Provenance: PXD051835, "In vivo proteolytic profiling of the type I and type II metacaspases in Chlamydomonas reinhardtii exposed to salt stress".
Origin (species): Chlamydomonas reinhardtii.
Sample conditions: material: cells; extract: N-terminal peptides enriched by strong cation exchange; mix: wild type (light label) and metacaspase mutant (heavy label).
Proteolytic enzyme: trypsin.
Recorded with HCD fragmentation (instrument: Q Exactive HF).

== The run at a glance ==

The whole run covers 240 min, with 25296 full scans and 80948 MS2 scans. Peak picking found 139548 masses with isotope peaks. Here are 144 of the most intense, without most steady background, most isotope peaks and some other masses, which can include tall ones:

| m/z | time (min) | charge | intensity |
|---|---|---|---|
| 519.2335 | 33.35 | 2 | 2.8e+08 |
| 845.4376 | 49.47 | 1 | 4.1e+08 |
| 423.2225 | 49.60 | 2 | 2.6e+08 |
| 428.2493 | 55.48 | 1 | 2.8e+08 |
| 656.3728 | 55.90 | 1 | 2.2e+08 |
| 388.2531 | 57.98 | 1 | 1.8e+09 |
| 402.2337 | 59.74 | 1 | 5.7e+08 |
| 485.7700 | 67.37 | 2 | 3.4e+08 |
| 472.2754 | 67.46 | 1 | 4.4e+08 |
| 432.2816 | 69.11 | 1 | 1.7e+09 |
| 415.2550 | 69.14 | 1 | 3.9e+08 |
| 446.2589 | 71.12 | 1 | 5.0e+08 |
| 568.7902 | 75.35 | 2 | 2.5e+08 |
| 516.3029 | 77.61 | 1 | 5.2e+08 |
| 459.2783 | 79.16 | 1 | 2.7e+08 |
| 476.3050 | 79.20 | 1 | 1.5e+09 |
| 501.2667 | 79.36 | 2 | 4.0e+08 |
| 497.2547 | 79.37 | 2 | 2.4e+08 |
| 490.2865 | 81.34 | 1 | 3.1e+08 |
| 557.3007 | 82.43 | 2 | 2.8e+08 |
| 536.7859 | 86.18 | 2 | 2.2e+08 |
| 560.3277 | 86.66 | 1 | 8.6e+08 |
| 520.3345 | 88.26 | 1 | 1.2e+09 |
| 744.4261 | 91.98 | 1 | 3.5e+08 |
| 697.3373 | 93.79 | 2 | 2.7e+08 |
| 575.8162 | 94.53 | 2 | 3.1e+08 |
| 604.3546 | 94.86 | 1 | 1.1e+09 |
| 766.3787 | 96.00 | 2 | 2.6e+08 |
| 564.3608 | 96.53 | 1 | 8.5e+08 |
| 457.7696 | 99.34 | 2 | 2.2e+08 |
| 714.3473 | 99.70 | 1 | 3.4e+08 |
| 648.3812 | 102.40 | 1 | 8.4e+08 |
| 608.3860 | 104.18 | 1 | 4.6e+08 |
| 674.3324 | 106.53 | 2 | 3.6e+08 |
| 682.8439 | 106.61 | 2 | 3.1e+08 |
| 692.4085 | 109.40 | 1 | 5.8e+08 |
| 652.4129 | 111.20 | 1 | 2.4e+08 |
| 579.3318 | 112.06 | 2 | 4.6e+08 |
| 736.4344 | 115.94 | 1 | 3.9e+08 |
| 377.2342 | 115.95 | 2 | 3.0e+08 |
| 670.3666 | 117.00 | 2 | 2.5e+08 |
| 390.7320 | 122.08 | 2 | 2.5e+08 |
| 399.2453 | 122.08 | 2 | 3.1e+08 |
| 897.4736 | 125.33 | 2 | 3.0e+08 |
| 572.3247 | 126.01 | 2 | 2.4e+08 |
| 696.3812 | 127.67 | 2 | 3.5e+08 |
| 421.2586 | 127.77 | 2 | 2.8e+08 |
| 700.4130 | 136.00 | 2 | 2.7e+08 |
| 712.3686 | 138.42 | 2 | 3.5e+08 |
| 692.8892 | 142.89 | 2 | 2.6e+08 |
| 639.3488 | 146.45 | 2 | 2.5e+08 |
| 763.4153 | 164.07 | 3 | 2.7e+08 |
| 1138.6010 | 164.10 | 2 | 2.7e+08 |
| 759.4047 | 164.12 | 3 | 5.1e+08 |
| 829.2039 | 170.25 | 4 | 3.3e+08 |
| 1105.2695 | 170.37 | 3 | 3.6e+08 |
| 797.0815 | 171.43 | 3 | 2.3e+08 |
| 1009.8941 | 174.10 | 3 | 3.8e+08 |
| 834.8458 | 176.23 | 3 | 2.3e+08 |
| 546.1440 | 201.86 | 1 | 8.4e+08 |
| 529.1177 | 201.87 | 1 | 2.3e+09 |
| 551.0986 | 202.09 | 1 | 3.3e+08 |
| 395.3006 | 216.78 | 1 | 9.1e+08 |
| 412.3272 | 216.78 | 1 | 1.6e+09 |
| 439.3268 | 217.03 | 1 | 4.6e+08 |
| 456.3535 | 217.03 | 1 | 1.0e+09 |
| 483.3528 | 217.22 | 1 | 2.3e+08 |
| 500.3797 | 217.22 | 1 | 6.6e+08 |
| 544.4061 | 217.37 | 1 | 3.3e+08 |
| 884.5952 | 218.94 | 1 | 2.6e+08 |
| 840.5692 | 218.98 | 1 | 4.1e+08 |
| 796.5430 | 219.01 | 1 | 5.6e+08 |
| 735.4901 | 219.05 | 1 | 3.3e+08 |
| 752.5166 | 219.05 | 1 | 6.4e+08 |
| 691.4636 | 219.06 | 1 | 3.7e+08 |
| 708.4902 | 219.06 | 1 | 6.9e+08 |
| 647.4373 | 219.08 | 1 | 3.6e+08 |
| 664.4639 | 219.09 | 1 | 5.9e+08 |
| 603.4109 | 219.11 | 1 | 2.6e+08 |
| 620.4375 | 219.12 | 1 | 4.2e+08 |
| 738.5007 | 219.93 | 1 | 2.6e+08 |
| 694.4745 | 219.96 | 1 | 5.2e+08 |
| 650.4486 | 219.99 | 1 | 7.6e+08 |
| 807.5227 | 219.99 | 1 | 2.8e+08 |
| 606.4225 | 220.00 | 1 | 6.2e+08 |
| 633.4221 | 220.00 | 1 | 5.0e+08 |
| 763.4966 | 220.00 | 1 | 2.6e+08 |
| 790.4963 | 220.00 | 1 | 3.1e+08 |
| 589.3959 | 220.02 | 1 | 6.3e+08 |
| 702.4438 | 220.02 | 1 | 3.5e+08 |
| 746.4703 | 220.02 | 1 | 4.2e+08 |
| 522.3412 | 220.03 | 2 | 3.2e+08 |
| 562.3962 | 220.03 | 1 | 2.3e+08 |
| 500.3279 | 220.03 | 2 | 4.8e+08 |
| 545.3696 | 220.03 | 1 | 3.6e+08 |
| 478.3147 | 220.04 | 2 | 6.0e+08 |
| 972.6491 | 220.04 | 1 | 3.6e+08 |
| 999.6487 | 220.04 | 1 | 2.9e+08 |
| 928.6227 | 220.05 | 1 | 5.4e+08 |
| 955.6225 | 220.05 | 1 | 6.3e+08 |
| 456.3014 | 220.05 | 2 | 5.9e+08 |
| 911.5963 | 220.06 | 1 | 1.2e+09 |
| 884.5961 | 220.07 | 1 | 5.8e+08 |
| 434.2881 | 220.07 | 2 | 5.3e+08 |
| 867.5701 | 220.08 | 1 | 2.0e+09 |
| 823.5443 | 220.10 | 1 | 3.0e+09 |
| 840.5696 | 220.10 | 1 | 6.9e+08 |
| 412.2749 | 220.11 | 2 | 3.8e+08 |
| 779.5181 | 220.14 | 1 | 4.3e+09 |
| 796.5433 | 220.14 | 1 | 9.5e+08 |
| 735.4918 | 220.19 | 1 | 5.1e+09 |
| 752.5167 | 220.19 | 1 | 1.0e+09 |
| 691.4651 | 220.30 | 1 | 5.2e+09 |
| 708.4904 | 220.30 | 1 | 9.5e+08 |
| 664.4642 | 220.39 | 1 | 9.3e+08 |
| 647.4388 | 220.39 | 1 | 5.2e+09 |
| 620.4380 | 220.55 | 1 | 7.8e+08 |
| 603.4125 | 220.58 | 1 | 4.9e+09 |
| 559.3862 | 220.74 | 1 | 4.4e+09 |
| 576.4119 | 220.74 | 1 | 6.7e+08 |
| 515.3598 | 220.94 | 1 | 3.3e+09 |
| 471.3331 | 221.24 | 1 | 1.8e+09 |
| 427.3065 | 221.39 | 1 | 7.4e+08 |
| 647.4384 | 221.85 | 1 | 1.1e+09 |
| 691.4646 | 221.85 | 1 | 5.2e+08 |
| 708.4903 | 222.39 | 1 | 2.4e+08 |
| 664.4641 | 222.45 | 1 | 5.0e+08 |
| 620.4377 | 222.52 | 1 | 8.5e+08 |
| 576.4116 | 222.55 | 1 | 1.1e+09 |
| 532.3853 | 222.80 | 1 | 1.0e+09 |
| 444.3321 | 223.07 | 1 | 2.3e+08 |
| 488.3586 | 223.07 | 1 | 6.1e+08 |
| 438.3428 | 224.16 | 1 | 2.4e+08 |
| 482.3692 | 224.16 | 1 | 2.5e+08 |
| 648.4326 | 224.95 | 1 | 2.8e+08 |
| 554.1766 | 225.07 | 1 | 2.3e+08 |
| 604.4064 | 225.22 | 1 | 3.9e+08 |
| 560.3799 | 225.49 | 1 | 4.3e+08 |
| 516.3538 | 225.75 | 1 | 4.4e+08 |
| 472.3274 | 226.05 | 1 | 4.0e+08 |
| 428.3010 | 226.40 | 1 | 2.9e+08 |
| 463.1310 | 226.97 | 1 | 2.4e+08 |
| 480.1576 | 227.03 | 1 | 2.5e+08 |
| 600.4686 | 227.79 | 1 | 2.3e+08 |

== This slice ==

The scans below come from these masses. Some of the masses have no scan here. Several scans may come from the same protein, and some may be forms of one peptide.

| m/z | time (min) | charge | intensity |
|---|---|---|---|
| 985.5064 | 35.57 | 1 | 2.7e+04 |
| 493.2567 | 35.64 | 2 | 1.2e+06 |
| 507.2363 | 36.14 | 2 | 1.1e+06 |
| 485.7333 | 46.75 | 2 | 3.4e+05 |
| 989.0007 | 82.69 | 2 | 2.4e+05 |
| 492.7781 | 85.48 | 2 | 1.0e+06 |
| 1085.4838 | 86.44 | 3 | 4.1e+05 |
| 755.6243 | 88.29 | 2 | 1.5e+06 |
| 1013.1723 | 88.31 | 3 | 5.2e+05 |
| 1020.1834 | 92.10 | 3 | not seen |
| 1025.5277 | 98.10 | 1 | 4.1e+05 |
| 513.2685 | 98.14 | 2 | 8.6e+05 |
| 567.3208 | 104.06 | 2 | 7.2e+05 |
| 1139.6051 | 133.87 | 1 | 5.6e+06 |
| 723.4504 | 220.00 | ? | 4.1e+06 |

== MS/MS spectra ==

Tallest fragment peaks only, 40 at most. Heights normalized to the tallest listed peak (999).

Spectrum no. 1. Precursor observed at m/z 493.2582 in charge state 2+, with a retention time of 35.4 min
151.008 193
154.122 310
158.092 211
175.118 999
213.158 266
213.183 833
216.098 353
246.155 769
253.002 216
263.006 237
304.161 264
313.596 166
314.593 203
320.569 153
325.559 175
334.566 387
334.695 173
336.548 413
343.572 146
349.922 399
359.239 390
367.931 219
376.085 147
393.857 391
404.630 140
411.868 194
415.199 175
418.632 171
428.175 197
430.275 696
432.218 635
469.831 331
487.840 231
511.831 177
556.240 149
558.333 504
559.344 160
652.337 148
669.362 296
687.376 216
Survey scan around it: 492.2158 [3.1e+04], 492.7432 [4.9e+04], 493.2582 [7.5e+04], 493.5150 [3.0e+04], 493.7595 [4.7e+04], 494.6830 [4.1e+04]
Identified fragments: 175.118 is y1 | 246.155 is y2 | 359.239 is y3 | 430.275 is y4 | 558.333 is y5 | 428.175 is b4 | 556.240 is b5 | 158.092 is y1-17 | 669.362 is y6-17
Peptide: [Gln->pyro-Glu]-QTSQQAIAR
Chance of being right: 99%
From: VWFA domain-containing protein (CHLRE_12g500550v5, A0A2K3D393)

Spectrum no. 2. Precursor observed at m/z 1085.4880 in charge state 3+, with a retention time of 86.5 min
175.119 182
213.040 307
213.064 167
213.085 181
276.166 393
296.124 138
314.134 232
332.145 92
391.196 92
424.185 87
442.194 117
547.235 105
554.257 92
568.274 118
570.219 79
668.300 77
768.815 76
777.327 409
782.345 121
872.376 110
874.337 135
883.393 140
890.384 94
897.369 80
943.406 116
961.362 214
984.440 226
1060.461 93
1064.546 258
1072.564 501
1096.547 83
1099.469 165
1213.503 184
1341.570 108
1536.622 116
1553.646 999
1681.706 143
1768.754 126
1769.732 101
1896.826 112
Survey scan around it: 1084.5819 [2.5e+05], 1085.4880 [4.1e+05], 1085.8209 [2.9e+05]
Identified fragments: 175.119 is y1 | 276.166 is y2 | 391.196 is y3 | 554.257 is y4 | 668.300 is y5 | 782.345 is y6 | 883.393 is y7 | 442.194 is y7(2+) | 984.440 is y8 | 1099.469 is y9 | 1213.503 is y10 | 1341.570 is y11 | 1553.646 is y13 | 777.327 is y13(2+) | 1681.706 is y15 | 1768.754 is y16 | 332.145 is b3 | 547.235 is b5 | 890.384 is b8 | 1536.622 is y13-17 | 768.815 is y13-17(2+) | 1060.461 is y20-18(2+) | 213.085 is b2-18 | 314.134 is b3-18 | 872.376 is b8-18 | 943.406 is b9-18 | 570.219 is int. PDQND
Peptide: [Acetyl]-STTQSQNTAVGQLGASGAPDQNDTTNNYDTR
Chance of being right: 99%
From: VWFA domain-containing protein (CHLRE_12g500550v5, A0A2K3D393)

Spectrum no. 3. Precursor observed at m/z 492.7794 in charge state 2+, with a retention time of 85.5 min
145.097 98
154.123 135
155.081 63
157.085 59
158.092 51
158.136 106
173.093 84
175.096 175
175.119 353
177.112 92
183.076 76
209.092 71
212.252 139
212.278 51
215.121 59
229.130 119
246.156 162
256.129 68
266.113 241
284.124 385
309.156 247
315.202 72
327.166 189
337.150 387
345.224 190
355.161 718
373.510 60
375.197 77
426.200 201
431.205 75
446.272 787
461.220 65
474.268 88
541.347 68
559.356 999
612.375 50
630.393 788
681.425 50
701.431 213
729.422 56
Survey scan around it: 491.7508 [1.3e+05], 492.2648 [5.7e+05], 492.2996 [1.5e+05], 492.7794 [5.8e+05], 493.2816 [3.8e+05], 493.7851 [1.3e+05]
Identified fragments: 175.119 is y1 | 246.156 is y2 | 345.224 is y3 | 446.272 is y4 | 559.356 is y5 | 630.393 is y6 | 701.431 is y7 | 183.076 is b2 | 284.124 is b3 | 355.161 is b4 | 426.200 is b5 | 158.092 is y1-17 | 229.130 is y2-17 | 541.347 is y5-18 | 266.113 is b3-18 | 337.150 is b4-18 | 155.081 is a2 | 256.129 is a3 | 327.166 is a4 | 145.097 is int. AT-28 | 173.093 is int. AT
Peptide: [Gln->pyro-Glu]-QATAALTVAR
Chance of being right: 99%
From: VWFA domain-containing protein (CHLRE_12g500550v5, A0A2K3D393)

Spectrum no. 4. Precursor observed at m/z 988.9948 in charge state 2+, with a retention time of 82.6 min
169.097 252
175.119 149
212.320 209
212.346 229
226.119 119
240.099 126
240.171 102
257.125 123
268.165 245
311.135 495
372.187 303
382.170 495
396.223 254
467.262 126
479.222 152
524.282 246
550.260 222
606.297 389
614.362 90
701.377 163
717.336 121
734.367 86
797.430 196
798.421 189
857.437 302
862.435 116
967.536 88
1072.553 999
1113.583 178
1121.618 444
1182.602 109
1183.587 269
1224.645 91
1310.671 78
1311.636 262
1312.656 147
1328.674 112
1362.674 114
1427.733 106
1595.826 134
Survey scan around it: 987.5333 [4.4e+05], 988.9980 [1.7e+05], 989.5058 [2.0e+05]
Identified fragments: 372.187 is y3 | 606.297 is y5 | 1072.553 is y9 | 1328.674 is y11 | 1427.733 is y12 | 1595.826 is y14 | 798.421 is y14(2+) | 240.099 is b2 | 311.135 is b3 | 382.170 is b4 | 479.222 is b5 | 550.260 is b6 | 257.125 is y2-18 | 717.336 is y6-17 | 1183.587 is y10-17 | 1311.636 is y11-17 | 169.097 is int. AP | 226.119 is int. QP | 268.165 is int. PAV | 396.223 is int. PAVQ | 467.262 is int. QQPL | 524.282 is int. PAVQQ
Peptide: [Gln->pyro-Glu]-QQAAPAVQQPLQQPHPQQ
Chance of being right: 99%
From: Uncharacterized protein (CHLRE_17g738450v5, A0A2K3CRK0)

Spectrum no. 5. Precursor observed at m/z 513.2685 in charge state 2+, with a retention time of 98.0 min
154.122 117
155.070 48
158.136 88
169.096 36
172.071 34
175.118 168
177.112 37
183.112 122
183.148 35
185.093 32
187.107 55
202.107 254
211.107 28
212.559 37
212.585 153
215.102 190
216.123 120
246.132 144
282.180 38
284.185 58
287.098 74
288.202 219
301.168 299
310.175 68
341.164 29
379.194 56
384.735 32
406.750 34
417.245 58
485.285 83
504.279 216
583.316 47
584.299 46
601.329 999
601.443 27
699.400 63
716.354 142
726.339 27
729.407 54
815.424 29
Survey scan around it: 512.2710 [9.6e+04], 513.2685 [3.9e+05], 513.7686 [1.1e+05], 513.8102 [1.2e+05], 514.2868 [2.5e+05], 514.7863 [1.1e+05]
Identified fragments: 175.118 is y1 | 288.202 is y2 | 417.245 is y3 | 504.279 is y4 | 601.329 is y5 | 301.168 is y5(2+) | 716.354 is y6 | 815.424 is y7 | 211.107 is b2 | 310.175 is b3 | 583.316 is y5-18 | 584.299 is y5-17 | 183.112 is a2 | 282.180 is a3 | 185.093 is int. PS | 187.107 is int. VD-28 | 215.102 is int. VD
Peptide: [Gln->pyro-Glu]-QVVDPSELR
Chance of being right: 99%
From: USP domain-containing protein (CHLRE_12g508250v5, A0A2K3D2Q9)

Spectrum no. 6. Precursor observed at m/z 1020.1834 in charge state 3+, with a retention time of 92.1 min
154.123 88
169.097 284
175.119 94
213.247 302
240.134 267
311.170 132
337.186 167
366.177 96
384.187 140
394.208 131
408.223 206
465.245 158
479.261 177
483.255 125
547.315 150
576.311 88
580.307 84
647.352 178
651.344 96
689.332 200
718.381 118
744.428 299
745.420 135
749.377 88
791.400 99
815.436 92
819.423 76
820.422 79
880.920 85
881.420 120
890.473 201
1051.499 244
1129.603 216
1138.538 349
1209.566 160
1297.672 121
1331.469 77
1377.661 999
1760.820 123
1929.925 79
Identified fragments: 175.119 is y1 | 547.315 is y5 | 749.377 is y7 | 820.422 is y8 | 1051.499 is y11 | 1138.538 is y12 | 1209.566 is y13 | 1377.661 is y15 | 689.332 is y15(2+) | 1760.820 is y19 | 880.920 is y19(2+) | 483.255 is b6 | 580.307 is b7 | 651.344 is b8 | 819.423 is b10 | 890.473 is b11 | 1129.603 is b14 | 1297.672 is b16 | 394.208 is b5-18 | 465.245 is b6-18 | 169.097 is int. AP | 240.134 is int. APA | 311.170 is int. APAA | 337.186 is int. APAP | 384.187 is int. PASQ | 408.223 is int. PAAAP | 479.261 is int. PAAAPA | 881.420 is y19(2+) M+1
Peptide: TAPAAAPAPAAPAAPAPASQPAASGSSASDALSTR picked at isotope +1
Chance of being right: 90%
From: J domain-containing protein (CHLRE_02g108800v5, A0A2K3E2U9)

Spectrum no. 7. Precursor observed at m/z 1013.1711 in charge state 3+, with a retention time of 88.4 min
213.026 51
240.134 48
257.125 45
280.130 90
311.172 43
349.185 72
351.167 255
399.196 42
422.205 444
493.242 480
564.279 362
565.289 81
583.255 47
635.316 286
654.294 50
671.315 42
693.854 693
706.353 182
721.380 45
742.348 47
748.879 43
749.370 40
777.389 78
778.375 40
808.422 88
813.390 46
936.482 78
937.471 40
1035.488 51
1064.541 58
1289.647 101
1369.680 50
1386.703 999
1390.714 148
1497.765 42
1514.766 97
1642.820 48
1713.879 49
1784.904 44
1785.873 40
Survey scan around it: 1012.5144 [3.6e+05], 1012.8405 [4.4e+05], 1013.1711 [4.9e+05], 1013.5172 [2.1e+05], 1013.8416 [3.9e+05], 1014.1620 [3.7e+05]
Identified fragments: no assignments
Peptide: unknown

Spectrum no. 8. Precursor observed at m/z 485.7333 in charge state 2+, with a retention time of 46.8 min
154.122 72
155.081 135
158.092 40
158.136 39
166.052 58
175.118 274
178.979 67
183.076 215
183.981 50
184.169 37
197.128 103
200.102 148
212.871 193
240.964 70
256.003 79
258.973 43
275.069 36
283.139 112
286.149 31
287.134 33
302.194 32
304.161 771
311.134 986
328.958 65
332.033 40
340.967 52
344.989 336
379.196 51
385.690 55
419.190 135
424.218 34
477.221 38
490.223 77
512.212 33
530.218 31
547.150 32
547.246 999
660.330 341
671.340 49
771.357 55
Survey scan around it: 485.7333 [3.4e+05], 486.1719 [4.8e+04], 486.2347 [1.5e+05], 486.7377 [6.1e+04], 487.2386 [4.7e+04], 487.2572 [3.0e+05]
Identified fragments: 175.118 is y1 | 304.161 is y2 | 419.190 is y3 | 490.223 is y4 | 547.246 is y5 | 660.330 is y6 | 183.076 is b2 | 311.134 is b3 | 424.218 is b4 | 158.092 is y1-17 | 286.149 is y2-18 | 287.134 is y2-17 | 530.218 is y5-17 | 771.357 is y7-17 | 385.690 is y7-18(2+) | 166.052 is b2-17 | 155.081 is a2 | 283.139 is a3 | 477.221 is prec-17(2+) | 200.102 is int. AQ
Peptide: [Gln->pyro-Glu]-QAQLGADER
Chance of being right: 99%
From: Cilia- and flagella-associated protein 43 (CFAP43, A8JAF2)

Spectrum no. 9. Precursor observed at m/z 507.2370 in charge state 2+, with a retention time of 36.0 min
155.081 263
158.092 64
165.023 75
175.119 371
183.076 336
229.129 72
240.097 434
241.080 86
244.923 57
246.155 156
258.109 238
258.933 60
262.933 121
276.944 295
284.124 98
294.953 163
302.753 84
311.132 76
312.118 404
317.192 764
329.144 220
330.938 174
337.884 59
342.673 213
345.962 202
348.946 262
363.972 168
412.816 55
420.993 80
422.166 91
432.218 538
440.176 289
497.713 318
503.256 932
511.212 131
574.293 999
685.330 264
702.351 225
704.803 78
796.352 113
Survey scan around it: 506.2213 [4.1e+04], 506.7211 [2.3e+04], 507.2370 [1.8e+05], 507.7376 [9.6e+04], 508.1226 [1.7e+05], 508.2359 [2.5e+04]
Identified fragments: 175.119 is y1 | 246.155 is y2 | 317.192 is y3 | 432.218 is y4 | 503.256 is y5 | 574.293 is y6 | 702.351 is y7 | 183.076 is b2 | 312.118 is b3 | 440.176 is b4 | 511.212 is b5 | 158.092 is y1-17 | 229.129 is y2-17 | 685.330 is y7-17 | 342.673 is y7-18(2+) | 422.166 is b4-18 | 155.081 is a2 | 284.124 is a3 | 240.097 is int. EQ-18 | 258.109 is int. EQ | 311.132 is int. AEQ-18 | 329.144 is int. AEQ
Peptide: [Gln->pyro-Glu]-QAEQAADAAR
Chance of being right: 99%
From: Uncharacterized protein (CHLRE_05g242858v5, A0A2K3DSE3)

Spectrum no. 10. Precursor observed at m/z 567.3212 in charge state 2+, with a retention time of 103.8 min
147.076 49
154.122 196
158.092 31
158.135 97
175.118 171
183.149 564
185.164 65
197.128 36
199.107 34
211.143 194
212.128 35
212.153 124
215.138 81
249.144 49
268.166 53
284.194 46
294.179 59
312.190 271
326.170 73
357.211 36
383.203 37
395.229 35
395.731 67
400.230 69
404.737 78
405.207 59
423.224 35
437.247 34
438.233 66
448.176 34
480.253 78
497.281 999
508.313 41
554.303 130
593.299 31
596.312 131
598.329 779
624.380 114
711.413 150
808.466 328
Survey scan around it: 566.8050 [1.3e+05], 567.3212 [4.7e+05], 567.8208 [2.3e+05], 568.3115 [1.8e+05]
Identified fragments: 175.118 is y1 | 400.230 is y3 | 497.281 is y4 | 598.329 is y5 | 711.413 is y6 | 808.466 is y7 | 404.737 is y7(2+) | 326.170 is b3 | 423.224 is b4 | 158.092 is y1-17 | 383.203 is y3-17 | 480.253 is y4-17 | 395.731 is y7-18(2+) | 197.128 is a2 | 395.229 is a4 | 183.149 is int. PI-28 | 199.107 is int. TP | 211.143 is int. PI | 215.138 is int. LT | 294.179 is int. LTP-18 | 312.190 is int. LTP
Peptide: [Gln->pyro-Glu]-QLTPITPPQR
Chance of being right: 99%
From: Transmembrane protein (CHLRE_12g555200v5, A0A2K3D5U8)

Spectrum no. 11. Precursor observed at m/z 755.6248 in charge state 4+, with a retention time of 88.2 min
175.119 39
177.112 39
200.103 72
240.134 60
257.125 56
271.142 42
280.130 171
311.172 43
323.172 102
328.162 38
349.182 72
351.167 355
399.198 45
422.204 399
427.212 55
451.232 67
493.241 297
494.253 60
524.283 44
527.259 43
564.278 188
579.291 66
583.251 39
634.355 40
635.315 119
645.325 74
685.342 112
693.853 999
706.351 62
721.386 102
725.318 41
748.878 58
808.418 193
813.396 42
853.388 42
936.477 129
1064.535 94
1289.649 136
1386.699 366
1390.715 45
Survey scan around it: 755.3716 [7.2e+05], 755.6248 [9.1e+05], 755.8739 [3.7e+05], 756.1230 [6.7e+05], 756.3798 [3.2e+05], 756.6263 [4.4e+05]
Identified fragments: 175.119 is y1 | 1064.535 is y9 | 1289.649 is y11 | 645.325 is y11(2+) | 1386.699 is y12 | 693.853 is y12(2+) | 200.103 is b2 | 271.142 is b3 | 813.396 is y7-17 | 685.342 is y12-17(2+) | 323.172 is int. PPQ
Peptide: QAAADVLASMGAASPPPPPPQHPQSQPQSR picked at isotope +1
Chance of being right: 60%
From: Uncharacterized protein (CHLRE_07g352500v5, A0A2K3DLD3), if the peptide is right

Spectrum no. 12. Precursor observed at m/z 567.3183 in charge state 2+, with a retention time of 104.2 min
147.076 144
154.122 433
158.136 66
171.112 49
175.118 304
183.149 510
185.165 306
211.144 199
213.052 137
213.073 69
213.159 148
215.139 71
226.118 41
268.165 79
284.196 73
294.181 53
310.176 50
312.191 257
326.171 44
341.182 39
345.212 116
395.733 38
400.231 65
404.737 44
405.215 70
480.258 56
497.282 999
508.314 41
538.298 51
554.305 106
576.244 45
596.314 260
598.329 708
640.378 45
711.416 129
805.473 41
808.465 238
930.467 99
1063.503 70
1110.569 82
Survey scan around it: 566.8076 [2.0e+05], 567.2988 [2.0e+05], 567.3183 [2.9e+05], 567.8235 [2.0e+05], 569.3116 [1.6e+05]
The same precursor as scan 10 and at about the same time. The peaks in common include scan 10's b3, y1, y3, y4, y5, y6, y7 and y7(2+).
Identified fragments: 175.118 is y1 | 400.231 is y3 | 497.282 is y4 | 598.329 is y5 | 711.416 is y6 | 808.465 is y7 | 404.737 is y7(2+) | 326.171 is b3 | 480.258 is y4-17 | 395.733 is y7-18(2+) | 405.215 is b4-18 | 183.149 is int. PI-28 | 211.144 is int. PI | 215.139 is int. LT | 226.118 is int. PQ | 294.181 is int. LTP-18 | 312.191 is int. LTP
Peptide: [Gln->pyro-Glu]-QLTPITPPQR
Chance of being right: 99%
From: Transmembrane protein (CHLRE_12g555200v5, A0A2K3D5U8)

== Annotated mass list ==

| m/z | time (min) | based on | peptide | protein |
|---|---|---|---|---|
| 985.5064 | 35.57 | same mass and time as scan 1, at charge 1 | [Gln->pyro-Glu]-QTSQQAIAR | VWFA domain-containing protein (A0A2K3D393) |
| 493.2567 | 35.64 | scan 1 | [Gln->pyro-Glu]-QTSQQAIAR | VWFA domain-containing protein (A0A2K3D393) |
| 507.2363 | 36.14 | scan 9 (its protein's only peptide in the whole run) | [Gln->pyro-Glu]-QAEQAADAAR | Uncharacterized protein (A0A2K3DSE3) (rests on one peptide) |
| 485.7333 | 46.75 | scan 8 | [Gln->pyro-Glu]-QAQLGADER | CFAP43 |
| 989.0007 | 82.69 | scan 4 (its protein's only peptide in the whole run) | [Gln->pyro-Glu]-QQAAPAVQQPLQQPHPQQ | Uncharacterized protein (A0A2K3CRK0) (rests on one peptide) |
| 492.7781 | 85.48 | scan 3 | [Gln->pyro-Glu]-QATAALTVAR | VWFA domain-containing protein (A0A2K3D393) |
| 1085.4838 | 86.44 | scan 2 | [Acetyl]-STTQSQNTAVGQLGASGAPDQNDTTNNYDTR | VWFA domain-containing protein (A0A2K3D393) |
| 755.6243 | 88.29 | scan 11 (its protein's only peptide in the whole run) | QAAADVLASMGAASPPPPPPQHPQSQPQSR picked at isotope +1 (uncertain) | Uncharacterized protein (A0A2K3DLD3), if the peptide is right (rests on one peptide) |
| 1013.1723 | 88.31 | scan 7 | unlabelled | - |
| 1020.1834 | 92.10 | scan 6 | TAPAAAPAPAAPAAPAPASQPAASGSSASDALSTR picked at isotope +1 | J domain-containing protein (A0A2K3E2U9) |
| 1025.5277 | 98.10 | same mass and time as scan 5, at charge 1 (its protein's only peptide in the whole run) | [Gln->pyro-Glu]-QVVDPSELR | USP domain-containing protein (A0A2K3D2Q9) (rests on one peptide) |
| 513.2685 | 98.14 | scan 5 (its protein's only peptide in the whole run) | [Gln->pyro-Glu]-QVVDPSELR | USP domain-containing protein (A0A2K3D2Q9) (rests on one peptide) |
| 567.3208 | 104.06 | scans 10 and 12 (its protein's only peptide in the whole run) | [Gln->pyro-Glu]-QLTPITPPQR | Transmembrane protein (A0A2K3D5U8) (rests on one peptide) |
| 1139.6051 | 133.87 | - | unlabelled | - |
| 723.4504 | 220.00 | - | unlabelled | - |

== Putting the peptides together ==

- Scans 1, 2 and 3: 3 peptides of VWFA domain-containing protein (CHLRE_12g500550v5, A0A2K3D393). These scans cover residues 2-32, 200-208 and 678-687 of its 838 residues.